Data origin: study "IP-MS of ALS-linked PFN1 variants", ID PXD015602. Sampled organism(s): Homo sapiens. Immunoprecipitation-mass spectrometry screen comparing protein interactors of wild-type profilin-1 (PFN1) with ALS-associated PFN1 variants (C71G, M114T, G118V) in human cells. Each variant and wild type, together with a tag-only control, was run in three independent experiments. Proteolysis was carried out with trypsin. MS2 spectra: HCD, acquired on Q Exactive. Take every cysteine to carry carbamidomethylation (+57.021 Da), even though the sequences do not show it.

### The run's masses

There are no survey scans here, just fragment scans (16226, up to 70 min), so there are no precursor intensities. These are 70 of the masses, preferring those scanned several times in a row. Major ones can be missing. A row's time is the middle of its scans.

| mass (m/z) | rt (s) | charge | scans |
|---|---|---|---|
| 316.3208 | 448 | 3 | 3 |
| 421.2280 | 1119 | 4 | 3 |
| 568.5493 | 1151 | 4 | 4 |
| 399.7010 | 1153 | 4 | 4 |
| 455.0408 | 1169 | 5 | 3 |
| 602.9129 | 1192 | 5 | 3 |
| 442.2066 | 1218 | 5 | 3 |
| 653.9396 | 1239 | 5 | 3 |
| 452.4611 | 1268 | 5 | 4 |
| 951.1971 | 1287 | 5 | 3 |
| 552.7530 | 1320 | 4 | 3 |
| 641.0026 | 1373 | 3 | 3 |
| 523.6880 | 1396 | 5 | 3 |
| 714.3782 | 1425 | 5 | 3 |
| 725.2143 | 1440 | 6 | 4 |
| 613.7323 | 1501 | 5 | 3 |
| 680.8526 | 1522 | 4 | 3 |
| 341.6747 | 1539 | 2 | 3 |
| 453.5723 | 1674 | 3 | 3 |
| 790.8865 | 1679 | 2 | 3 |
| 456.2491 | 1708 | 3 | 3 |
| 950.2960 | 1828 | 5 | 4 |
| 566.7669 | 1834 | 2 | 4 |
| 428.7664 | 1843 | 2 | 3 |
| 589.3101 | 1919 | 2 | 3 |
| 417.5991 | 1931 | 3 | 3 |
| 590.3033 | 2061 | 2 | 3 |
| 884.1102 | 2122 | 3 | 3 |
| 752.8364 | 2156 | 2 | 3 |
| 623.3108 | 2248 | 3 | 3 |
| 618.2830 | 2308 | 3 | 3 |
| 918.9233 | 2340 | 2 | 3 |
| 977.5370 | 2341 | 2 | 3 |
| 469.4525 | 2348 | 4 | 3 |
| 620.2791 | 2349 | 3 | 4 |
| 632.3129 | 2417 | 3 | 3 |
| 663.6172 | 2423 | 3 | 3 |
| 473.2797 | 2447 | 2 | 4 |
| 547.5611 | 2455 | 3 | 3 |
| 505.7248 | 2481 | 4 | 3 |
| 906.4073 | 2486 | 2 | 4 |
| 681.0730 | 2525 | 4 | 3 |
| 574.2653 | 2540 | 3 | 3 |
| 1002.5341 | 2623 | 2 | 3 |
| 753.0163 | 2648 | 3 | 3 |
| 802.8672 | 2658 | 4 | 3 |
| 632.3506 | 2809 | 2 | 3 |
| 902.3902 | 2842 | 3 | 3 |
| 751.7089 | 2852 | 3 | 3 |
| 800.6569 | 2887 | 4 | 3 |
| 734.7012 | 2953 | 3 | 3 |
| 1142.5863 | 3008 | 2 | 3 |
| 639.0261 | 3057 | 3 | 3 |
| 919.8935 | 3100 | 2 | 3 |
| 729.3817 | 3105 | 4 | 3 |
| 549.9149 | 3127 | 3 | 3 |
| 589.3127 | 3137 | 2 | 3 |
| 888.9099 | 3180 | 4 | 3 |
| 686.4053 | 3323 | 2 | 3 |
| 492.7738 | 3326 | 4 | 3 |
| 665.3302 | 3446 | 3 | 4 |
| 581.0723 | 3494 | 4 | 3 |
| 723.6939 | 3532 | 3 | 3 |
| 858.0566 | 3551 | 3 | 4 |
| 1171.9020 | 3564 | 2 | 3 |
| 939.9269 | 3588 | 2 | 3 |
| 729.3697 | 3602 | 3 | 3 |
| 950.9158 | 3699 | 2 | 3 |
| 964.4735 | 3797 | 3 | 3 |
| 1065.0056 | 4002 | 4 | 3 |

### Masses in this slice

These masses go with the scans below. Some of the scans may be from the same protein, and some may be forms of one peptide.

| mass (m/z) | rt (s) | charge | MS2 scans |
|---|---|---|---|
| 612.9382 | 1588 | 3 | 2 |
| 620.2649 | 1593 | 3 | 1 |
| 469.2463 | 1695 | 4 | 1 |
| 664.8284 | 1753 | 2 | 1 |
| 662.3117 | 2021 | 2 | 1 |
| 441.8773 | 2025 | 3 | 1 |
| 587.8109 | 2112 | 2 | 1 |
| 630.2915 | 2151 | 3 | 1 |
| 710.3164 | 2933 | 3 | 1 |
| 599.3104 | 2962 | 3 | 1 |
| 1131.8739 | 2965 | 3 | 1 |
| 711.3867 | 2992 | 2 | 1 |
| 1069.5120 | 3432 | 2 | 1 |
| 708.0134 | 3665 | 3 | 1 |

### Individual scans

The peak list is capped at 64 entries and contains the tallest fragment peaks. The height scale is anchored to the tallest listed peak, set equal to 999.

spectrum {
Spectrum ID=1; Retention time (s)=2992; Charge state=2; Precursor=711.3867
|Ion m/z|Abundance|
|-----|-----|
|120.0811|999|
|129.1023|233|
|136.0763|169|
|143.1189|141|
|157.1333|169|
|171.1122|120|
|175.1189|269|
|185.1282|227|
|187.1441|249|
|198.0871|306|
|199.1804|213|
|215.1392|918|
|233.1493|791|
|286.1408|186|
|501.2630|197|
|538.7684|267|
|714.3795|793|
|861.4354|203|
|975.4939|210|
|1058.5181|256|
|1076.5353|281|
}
Likeliest peptide: KGTDVNVFNTILT, 0.99
Peak labels: 120.08 imm. F; 215.14 y2-H2O; 233.15 y2; 501.26 b5; 538.77 b10++; 714.38 b7; 861.44 b8; 975.49 b9; 1058.52 b10-H2O; 1076.54 b10

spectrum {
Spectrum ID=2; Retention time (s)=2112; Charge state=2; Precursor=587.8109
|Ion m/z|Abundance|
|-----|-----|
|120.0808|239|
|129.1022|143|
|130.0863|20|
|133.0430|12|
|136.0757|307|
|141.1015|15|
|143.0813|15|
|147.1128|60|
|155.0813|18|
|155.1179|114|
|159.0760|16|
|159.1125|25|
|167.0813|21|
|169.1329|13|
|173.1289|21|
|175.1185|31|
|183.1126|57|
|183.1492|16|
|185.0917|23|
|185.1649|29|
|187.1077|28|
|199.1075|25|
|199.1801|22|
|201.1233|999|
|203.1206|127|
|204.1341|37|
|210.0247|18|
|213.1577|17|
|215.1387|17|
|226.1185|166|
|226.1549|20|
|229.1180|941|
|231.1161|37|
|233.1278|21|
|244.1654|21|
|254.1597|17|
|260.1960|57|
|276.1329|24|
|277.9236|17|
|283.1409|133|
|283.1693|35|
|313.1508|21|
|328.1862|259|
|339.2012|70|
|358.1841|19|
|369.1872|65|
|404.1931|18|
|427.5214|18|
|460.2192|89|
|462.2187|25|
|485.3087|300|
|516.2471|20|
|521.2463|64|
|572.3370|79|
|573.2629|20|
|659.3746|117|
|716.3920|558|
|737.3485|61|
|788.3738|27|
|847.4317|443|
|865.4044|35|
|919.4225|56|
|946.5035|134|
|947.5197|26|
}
Likeliest peptide: DLVMGSSPQLK, 0.99
Peak labels: 129.10 y1-H2O; 130.09 y1-NH3; 147.11 y1; 167.08 internal SP-H2O; 185.09 internal SP; 185.16 internal LV-CO; 201.12 a2; 203.12 internal VM-CO; 213.16 internal LV; 226.12 internal PQ; 229.12 b2; 231.12 internal VM; 260.20 y2; 313.15 internal SPQ; 328.19 b3; 339.20 internal PQL; 485.31 y4; 516.25 b5; 572.34 y5; 659.37 y6; 716.39 y7; 847.43 y8; 946.50 y9

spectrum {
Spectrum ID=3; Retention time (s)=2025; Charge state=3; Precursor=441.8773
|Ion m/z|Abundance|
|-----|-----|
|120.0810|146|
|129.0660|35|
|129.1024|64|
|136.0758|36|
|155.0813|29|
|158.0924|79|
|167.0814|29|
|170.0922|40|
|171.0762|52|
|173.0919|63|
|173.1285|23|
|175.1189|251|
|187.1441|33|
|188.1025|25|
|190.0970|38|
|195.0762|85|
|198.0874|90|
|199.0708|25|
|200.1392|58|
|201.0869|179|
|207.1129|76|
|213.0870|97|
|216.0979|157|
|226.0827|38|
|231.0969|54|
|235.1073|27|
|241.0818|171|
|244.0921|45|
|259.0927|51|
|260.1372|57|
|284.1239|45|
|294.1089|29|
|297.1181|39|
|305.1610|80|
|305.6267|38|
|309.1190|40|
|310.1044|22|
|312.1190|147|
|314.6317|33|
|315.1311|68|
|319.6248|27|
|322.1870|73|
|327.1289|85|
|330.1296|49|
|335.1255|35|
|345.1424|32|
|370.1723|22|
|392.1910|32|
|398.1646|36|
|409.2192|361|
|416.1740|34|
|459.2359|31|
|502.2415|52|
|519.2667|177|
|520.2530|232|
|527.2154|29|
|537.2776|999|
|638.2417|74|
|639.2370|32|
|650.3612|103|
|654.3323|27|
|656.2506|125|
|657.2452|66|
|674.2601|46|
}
Likeliest peptide: EEAENTLQSFR, 0.99
Peak labels: 120.08 imm. F; 158.09 y1-NH3; 173.09 internal EA-CO; 175.12 y1; 188.10 internal NT-CO; 198.09 internal NT-H2O; 201.09 internal EA; 207.11 internal SF-CO; 216.10 internal NT; 226.08 internal EN-H2O; 231.10 a2; 235.11 internal SF; 241.08 b2-H2O; 244.09 internal EN; 259.09 b2; 260.14 y4-H2O++; 297.12 internal AEN-H2O; 305.16 y2-NH3; 312.12 b3-H2O; 315.13 internal AEN; 322.19 y2; 327.13 internal ENT-H2O; 330.13 b3; 345.14 internal ENT; 392.19 y3-NH3; 409.22 y3; 416.17 internal AENT; 519.27 y4-H2O; 520.25 y4-NH3; 537.28 y4; 650.36 y5; 656.25 b6-H2O; 674.26 b6

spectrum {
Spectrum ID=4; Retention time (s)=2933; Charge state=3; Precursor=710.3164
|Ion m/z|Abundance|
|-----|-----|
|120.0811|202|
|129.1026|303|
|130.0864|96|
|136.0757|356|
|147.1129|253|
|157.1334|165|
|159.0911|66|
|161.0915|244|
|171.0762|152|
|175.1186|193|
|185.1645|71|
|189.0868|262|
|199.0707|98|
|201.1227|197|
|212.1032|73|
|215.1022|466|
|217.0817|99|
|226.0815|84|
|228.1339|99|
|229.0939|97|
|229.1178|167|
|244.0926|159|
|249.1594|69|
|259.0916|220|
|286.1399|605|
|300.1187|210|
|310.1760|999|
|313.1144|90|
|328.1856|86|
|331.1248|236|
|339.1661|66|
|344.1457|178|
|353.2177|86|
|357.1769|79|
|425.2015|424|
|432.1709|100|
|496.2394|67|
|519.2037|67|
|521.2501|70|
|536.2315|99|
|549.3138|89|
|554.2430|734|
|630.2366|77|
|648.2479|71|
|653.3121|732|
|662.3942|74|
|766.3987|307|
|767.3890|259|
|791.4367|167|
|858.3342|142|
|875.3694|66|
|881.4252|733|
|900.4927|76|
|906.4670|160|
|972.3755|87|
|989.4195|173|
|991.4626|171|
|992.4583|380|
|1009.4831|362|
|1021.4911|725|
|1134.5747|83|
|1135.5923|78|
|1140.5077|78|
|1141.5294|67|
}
Likeliest peptide: TSQ(+0.98)NSELNNMQDLVEDYK, 0.65 / TSQN(+0.98)SELNNMQDLVEDYK, 0.30
Peak labels (top candidate): 129.10 y1-H2O; 130.09 y1-NH3; 136.08 imm. Y; 147.11 y1; 161.09 a2; 171.08 b2-H2O; 189.09 b2; 199.07 internal SQ(+0.98)-H2O; 201.12 internal DL-CO; 217.08 internal SQ(+0.98); 228.13 internal LN; 229.09 internal NN; 229.12 internal DL; 244.09 internal Q(+0.98)N; 300.12 b3-H2O; 310.18 y2; 313.11 internal SQ(+0.98)N-H2O; 328.19 internal DLV; 331.12 internal SQ(+0.98)N; 339.17 internal ELN-H2O; 344.15 internal VED; 357.18 internal ELN; 425.20 y3; 432.17 b4; 496.24 y8-H2O++; 519.20 b5; 536.23 y4-H2O; 554.24 y4; 630.24 b6-H2O; 648.25 b6; 653.31 y5; 766.40 y6; 875.37 b8; 881.43 y7; 989.42 b9; 991.46 y8-H2O; 992.46 y8-NH3; 1009.48 y8

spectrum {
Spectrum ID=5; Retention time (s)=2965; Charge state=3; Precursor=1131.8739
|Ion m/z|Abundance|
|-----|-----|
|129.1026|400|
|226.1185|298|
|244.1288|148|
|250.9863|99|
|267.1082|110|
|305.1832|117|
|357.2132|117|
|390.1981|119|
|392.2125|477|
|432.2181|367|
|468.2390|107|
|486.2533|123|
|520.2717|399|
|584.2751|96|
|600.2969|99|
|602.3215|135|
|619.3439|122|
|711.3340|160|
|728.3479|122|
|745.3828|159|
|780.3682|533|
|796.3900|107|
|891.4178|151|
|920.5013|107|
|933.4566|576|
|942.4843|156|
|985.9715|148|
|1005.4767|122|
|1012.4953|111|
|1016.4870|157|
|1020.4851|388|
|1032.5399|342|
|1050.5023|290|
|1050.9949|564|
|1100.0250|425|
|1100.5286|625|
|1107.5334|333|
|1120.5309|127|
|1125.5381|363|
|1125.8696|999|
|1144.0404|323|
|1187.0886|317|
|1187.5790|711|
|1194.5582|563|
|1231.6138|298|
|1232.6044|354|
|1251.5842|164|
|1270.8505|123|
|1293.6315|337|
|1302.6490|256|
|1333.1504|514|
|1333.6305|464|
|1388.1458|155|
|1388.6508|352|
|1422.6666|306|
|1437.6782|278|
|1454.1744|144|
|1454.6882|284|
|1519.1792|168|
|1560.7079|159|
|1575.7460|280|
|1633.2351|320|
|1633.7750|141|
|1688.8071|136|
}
Likeliest peptide: KDIENQYETQITQIEHEVSSSGQEVQSSAK as its M+1 isotope, 0.60 / KDIENQYETQITQ(+0.98)IEHEVSSSGQEVQSSAK, 0.20 / KDIENQYETQ(+0.98)ITQIEHEVSSSGQEVQSSAK, 0.05 / other, 0.15
Peak labels (top candidate): 129.10 y1-H2O; 226.12 b2-H2O; 244.13 b2; 267.11 internal EH; 305.18 y3; 357.21 b3; 392.21 y4; 468.24 b4-H2O; 486.25 b4; 520.27 y5; 600.30 b5; 602.32 y6-NH3; 619.34 y6; 711.33 b6-NH3; 728.35 b6; 780.37 y15++; 796.39 b13++; 891.42 b7; 933.46 y9; 985.97 b16++; 1020.49 y10; 1050.50 b17++; 1050.99 b17++ isotope; 1100.03 b18++; 1100.53 b18++ isotope; 1107.53 y11; 1125.54 p-H2O+++; 1125.87 p-NH3+++; 1187.09 y22++; 1194.56 y12; 1251.58 y23++; 1293.63 y13; 1333.15 y24++; 1388.15 y25-H2O++; 1388.65 y25-NH3++; 1422.67 y14; 1454.17 y26++; 1454.69 y26++ isotope

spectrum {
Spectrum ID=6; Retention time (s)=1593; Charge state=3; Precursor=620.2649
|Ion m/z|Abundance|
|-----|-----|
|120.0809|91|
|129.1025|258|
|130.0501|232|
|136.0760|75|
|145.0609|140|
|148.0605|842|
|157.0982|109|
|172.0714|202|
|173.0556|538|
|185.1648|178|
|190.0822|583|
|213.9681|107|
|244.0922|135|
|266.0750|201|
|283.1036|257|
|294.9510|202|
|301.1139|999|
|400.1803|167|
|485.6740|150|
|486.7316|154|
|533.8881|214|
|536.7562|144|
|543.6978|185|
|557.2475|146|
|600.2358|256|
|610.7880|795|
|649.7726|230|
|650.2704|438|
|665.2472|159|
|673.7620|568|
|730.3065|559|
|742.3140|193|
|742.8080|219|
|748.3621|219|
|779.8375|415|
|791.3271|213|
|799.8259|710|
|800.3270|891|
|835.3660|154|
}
Likeliest peptide: DGQVINETSQHHDDLE and a sodium ion in place of a proton (+21.982 Da), position not fixed by the fragments, 0.40 / other, 0.60
Peak labels: 130.05 y1-H2O; 145.06 a2; 148.06 y1; 173.06 b2; 244.09 internal NE; 283.10 b3-H2O; 301.11 b3; 400.18 b4; 665.25 y11-NH3++; 673.76 y11++; 730.31 y12++; 742.31 b13++; 779.84 y13++; 799.83 b14++; 800.33 b14++ isotope

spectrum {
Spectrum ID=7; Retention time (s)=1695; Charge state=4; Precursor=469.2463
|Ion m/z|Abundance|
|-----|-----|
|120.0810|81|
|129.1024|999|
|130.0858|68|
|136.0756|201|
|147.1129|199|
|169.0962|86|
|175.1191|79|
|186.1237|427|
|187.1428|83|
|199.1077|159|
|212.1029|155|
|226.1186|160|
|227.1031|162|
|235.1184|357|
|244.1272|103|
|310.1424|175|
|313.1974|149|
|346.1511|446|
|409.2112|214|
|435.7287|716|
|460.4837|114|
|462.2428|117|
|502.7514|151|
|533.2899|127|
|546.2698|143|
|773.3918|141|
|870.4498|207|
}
Likeliest peptide: HPELADKNVPNLHVM(+31.99)K, 0.40 / other, 0.60
Peak labels: 129.10 y1-H2O; 130.09 y1-NH3; 147.11 y1; 199.11 internal PE-CO; 212.10 internal PN; 227.10 internal PE; 235.12 b2; 244.13 internal DK; 310.14 y2; 346.15 b3-H2O; 409.21 y3; 435.73 y7++; 462.24 internal PNLH; 546.27 y4; 773.39 y6; 870.45 y7

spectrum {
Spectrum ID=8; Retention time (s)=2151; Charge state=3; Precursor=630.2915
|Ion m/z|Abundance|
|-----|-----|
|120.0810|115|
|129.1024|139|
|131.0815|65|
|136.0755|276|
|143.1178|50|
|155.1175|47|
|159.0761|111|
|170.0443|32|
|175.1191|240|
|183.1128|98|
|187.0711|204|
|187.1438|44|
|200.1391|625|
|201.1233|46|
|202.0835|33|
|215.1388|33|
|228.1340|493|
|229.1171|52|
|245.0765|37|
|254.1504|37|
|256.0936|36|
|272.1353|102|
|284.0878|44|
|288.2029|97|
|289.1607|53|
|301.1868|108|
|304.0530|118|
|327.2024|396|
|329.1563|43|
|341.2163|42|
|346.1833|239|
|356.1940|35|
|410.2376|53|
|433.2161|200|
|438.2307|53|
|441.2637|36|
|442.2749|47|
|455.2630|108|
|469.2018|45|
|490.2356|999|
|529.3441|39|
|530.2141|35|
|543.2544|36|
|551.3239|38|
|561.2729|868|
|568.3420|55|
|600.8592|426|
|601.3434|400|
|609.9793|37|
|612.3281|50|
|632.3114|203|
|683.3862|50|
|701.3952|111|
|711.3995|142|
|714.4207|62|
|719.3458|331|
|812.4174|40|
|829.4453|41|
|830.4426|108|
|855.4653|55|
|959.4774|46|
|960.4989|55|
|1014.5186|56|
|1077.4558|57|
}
Likeliest peptide: NLVGALDEGDGESAAGSGGGR, 0.99
Peak labels: 131.08 internal SA-CO; 159.08 internal SA; 175.12 y1; 187.07 internal EG; 200.14 a2; 201.12 internal LD-CO; 202.08 internal GSG; 228.13 b2; 229.12 internal LD; 245.08 internal DE; 272.14 y3-NH3; 289.16 y3; 327.20 b3; 329.16 y4-NH3; 341.22 internal LVGA; 346.18 y4; 433.22 y5; 438.23 b5-NH3; 455.26 b5; 490.24 y6; 551.32 b6-NH3; 561.27 y7; 568.34 b6; 632.31 y8; 719.35 y9; 812.42 b8; 1077.46 y13
Probably mixed in: VRPCVVYGGADIGQQIR/3 at m/z 630.00, with 288.20 y2; 601.34 y5; 612.33 b5; 711.40 b6; 714.42 y6

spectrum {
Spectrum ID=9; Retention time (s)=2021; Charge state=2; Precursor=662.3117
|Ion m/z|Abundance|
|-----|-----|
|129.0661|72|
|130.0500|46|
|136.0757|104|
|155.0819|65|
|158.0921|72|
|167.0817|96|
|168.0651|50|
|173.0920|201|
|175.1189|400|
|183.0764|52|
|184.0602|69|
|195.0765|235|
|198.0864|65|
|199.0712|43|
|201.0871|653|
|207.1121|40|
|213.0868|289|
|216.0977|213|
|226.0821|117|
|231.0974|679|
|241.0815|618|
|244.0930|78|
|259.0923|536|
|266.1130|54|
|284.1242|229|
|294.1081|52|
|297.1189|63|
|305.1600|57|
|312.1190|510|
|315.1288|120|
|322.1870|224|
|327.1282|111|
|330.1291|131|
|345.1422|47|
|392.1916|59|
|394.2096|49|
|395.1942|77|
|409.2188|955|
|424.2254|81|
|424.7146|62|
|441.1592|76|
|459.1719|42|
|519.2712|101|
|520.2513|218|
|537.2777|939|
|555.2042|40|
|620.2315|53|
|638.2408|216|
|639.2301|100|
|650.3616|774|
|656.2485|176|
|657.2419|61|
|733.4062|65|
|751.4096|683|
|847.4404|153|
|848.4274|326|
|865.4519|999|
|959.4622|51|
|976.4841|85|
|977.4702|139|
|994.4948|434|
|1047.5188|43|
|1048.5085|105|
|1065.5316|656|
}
The same neutral mass as scan 3, at another charge and at about the same time. Shared peaks include scan 3's b2, b3, y1, y2, y3, y4 and y5.
Likeliest peptide: EEAENTLQSFR, 0.99
Peak labels: 158.09 y1-NH3; 173.09 internal EA-CO; 175.12 y1; 183.08 internal EA-H2O; 198.09 internal NT-H2O; 201.09 internal EA; 216.10 internal NT; 226.08 internal EN-H2O; 231.10 a2; 241.08 b2-H2O; 244.09 internal EN; 259.09 b2; 297.12 internal AEN-H2O; 305.16 y2-NH3; 312.12 b3-H2O; 315.13 internal AEN; 322.19 y2; 327.13 internal ENT-H2O; 330.13 b3; 345.14 internal ENT; 392.19 y3-NH3; 409.22 y3; 424.23 y7-H2O++; 424.71 y7-NH3++; 441.16 b4-H2O; 459.17 b4; 519.27 y4-H2O; 520.25 y4-NH3; 537.28 y4; 555.20 b5-H2O; 650.36 y5; 656.25 b6-H2O; 657.24 b6-NH3; 751.41 y6; 847.44 y7-H2O; 848.43 y7-NH3; 865.45 y7; 976.48 y8-H2O; 977.47 y8-NH3; 994.49 y8; 1047.52 y9-H2O; 1048.51 y9-NH3; 1065.53 y9

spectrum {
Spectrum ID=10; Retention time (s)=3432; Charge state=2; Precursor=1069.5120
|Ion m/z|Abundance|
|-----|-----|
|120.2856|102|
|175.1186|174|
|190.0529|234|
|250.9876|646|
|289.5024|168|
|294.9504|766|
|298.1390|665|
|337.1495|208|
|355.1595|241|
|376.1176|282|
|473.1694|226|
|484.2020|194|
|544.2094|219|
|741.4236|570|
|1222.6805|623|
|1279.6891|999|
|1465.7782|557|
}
Likeliest peptide: (+42.01)-M(+15.99)EGPAEWGPEAALGPEAVLR, 0.90
Peak labels: 175.12 y1; 190.05 b1; 298.14 internal PAE; 355.16 internal EGPA; 376.12 b3; 473.17 b4; 544.21 b5; 741.42 y7; 1222.68 y12; 1279.69 y13; 1465.78 y14

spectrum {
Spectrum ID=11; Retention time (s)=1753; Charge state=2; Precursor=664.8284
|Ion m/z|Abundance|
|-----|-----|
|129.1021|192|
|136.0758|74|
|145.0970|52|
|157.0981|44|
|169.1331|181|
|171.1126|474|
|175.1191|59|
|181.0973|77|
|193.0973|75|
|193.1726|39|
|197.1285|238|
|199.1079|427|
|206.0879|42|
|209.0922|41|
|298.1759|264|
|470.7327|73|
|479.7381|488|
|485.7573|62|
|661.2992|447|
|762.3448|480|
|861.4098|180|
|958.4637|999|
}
Likeliest peptide: ATPTPVTPEMER, 0.90
Peak labels: 145.10 a2; 169.13 internal PV-CO; 171.11 internal TP-CO; 175.12 y1; 181.10 internal TP-H2O; 197.13 internal PV; 199.11 internal TP; 298.18 internal TPV; 470.73 y8-H2O++; 479.74 y8++; 661.30 y5; 762.34 y6; 861.41 y7; 958.46 y8

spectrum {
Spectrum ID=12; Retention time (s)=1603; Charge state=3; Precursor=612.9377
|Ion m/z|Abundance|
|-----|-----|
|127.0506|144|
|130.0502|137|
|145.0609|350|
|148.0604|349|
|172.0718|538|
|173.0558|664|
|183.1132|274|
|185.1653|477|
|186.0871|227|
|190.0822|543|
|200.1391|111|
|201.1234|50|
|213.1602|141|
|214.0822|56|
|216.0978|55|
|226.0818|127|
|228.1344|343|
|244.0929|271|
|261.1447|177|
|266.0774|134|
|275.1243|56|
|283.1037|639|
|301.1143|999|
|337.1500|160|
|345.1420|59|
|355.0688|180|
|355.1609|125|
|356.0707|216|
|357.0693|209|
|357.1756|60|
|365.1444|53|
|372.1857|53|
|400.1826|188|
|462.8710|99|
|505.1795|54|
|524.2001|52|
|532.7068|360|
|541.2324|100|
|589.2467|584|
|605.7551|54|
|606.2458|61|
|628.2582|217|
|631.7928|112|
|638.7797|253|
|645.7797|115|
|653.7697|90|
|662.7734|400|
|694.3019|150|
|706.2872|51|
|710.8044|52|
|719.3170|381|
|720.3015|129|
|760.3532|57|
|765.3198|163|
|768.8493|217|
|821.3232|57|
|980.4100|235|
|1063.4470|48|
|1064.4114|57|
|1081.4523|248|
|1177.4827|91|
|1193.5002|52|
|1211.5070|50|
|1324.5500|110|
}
Likeliest peptide: DGQVINETSQHHDDLE, 0.99
Peak labels: 130.05 y1-H2O; 145.06 a2; 148.06 y1; 173.06 b2; 185.17 internal VI-CO; 186.09 internal GQ; 200.14 internal QV-CO; 213.16 internal VI; 216.10 internal SQ; 226.08 internal NE-H2O; 228.13 internal QV; 244.09 internal NE; 261.14 y2; 275.12 internal HH; 283.10 b3-H2O; 301.11 b3; 345.14 internal NET; 357.18 internal INE; 372.19 a4; 400.18 b4; 505.18 internal HHDD; 541.23 y9++; 605.76 y10++; 628.26 y5; 653.77 y11-H2O++; 662.77 y11++; 710.80 y12-NH3++; 719.32 y12++; 765.32 y6; 768.85 y13++; 980.41 y8; 1063.45 y9-H2O; 1081.45 y9; 1324.55 y11

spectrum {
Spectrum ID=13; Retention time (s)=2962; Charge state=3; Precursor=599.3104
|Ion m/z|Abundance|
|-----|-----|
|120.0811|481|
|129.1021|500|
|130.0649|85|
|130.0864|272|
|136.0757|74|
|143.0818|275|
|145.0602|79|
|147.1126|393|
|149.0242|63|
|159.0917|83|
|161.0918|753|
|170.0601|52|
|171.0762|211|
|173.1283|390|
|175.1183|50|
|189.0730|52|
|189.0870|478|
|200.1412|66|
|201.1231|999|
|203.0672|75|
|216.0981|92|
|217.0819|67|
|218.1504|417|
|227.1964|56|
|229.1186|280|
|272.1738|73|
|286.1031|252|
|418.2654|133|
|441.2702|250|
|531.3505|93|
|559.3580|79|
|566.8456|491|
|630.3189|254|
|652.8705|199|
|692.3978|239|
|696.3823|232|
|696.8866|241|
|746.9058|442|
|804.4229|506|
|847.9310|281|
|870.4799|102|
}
Likeliest peptide: TSDTSGDFRNALLSLAK, 0.99
Peak labels: 120.08 imm. F; 129.10 y1-H2O; 130.09 y1-NH3; 145.06 internal SG; 147.11 y1; 161.09 a2; 171.08 b2-H2O; 189.09 b2; 200.14 y2-H2O; 201.12 y2-NH3; 203.07 internal SD; 217.08 internal DT; 218.15 y2; 286.10 b3-H2O; 418.27 y4; 531.35 y5; 566.85 y10++; 652.87 y12++; 696.38 y13++; 696.89 y13++ isotope; 746.91 y14++; 804.42 y15++; 847.93 y16++

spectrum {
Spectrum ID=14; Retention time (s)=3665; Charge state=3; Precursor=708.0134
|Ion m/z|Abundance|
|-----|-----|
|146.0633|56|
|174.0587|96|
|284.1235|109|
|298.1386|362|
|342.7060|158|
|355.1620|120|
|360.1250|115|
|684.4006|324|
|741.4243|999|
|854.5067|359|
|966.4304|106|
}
Against scan 10, the neutral mass is about 15.99 Da lighter. Shared peaks include scan 10's y7. Shifted by that mass: scan 10's b1 to 174.06, b3 to 360.13.
Likeliest peptide: (+42.01)-MEGPAEWGPEAALGPEAVLR, 0.90
Peak labels: 146.06 a1; 174.06 b1; 284.12 internal EGP; 298.14 internal PAE; 342.71 y6++; 355.16 internal EGPA; 360.13 b3; 684.40 y6; 741.42 y7; 854.51 y8

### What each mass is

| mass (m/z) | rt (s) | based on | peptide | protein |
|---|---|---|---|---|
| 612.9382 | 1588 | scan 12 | DGQVINETSQHHDDLE | VIM |
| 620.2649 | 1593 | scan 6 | DGQVINETSQHHDDLE and a sodium ion in place of a proton (+21.982 Da), position not fixed by the fragments (only a guess) | VIM, if the peptide is right |
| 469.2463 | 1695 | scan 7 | HPELADKNVPNLHVM(+31.99)K (only a guess) | RPS10 (or a close relative), if the peptide is right |
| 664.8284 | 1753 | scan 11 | ATPTPVTPEMER | NEB |
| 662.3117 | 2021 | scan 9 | EEAENTLQSFR | VIM |
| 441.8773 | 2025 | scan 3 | EEAENTLQSFR | VIM |
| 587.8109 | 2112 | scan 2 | DLVMGSSPQLK | SOWAHC |
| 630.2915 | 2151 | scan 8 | NLVGALDEGDGESAAGSGGGR | SOWAHC |
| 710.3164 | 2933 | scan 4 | TSQ(+0.98)NSELNNMQDLVEDYK (site uncertain) | KRT2 (or a close relative) |
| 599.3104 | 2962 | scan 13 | TSDTSGDFRNALLSLAK | ANXA1 |
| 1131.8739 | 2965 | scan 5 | KDIENQYETQITQIEHEVSSSGQEVQSSAK as its M+1 isotope (modification uncertain) | KRT9 (or a close relative) |
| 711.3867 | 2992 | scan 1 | KGTDVNVFNTILT | ANXA1 |
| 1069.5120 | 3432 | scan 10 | (+42.01)-M(+15.99)EGPAEWGPEAALGPEAVLR | SOWAHC |
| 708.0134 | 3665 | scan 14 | (+42.01)-MEGPAEWGPEAALGPEAVLR | SOWAHC |

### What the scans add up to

- Scans 1 and 13: 2 peptides of Annexin A1 (ANXA1, P04083). These scans cover residues 169-185 and 214-226 of its 346 residues.
- Scans 2, 8, 10 and 14: 3 peptides of Ankyrin repeat domain-containing protein SOWAHC (SOWAHC, Q53LP3). These scans cover residues 1-20, 207-217 and 392-412 of its 525 residues.
- Scans 3, 9 and 12: 2 peptides of Vimentin (VIM, P08670). These scans cover residues 197-207 and 451-466 of its 466 residues. Scan 6 may belong here too.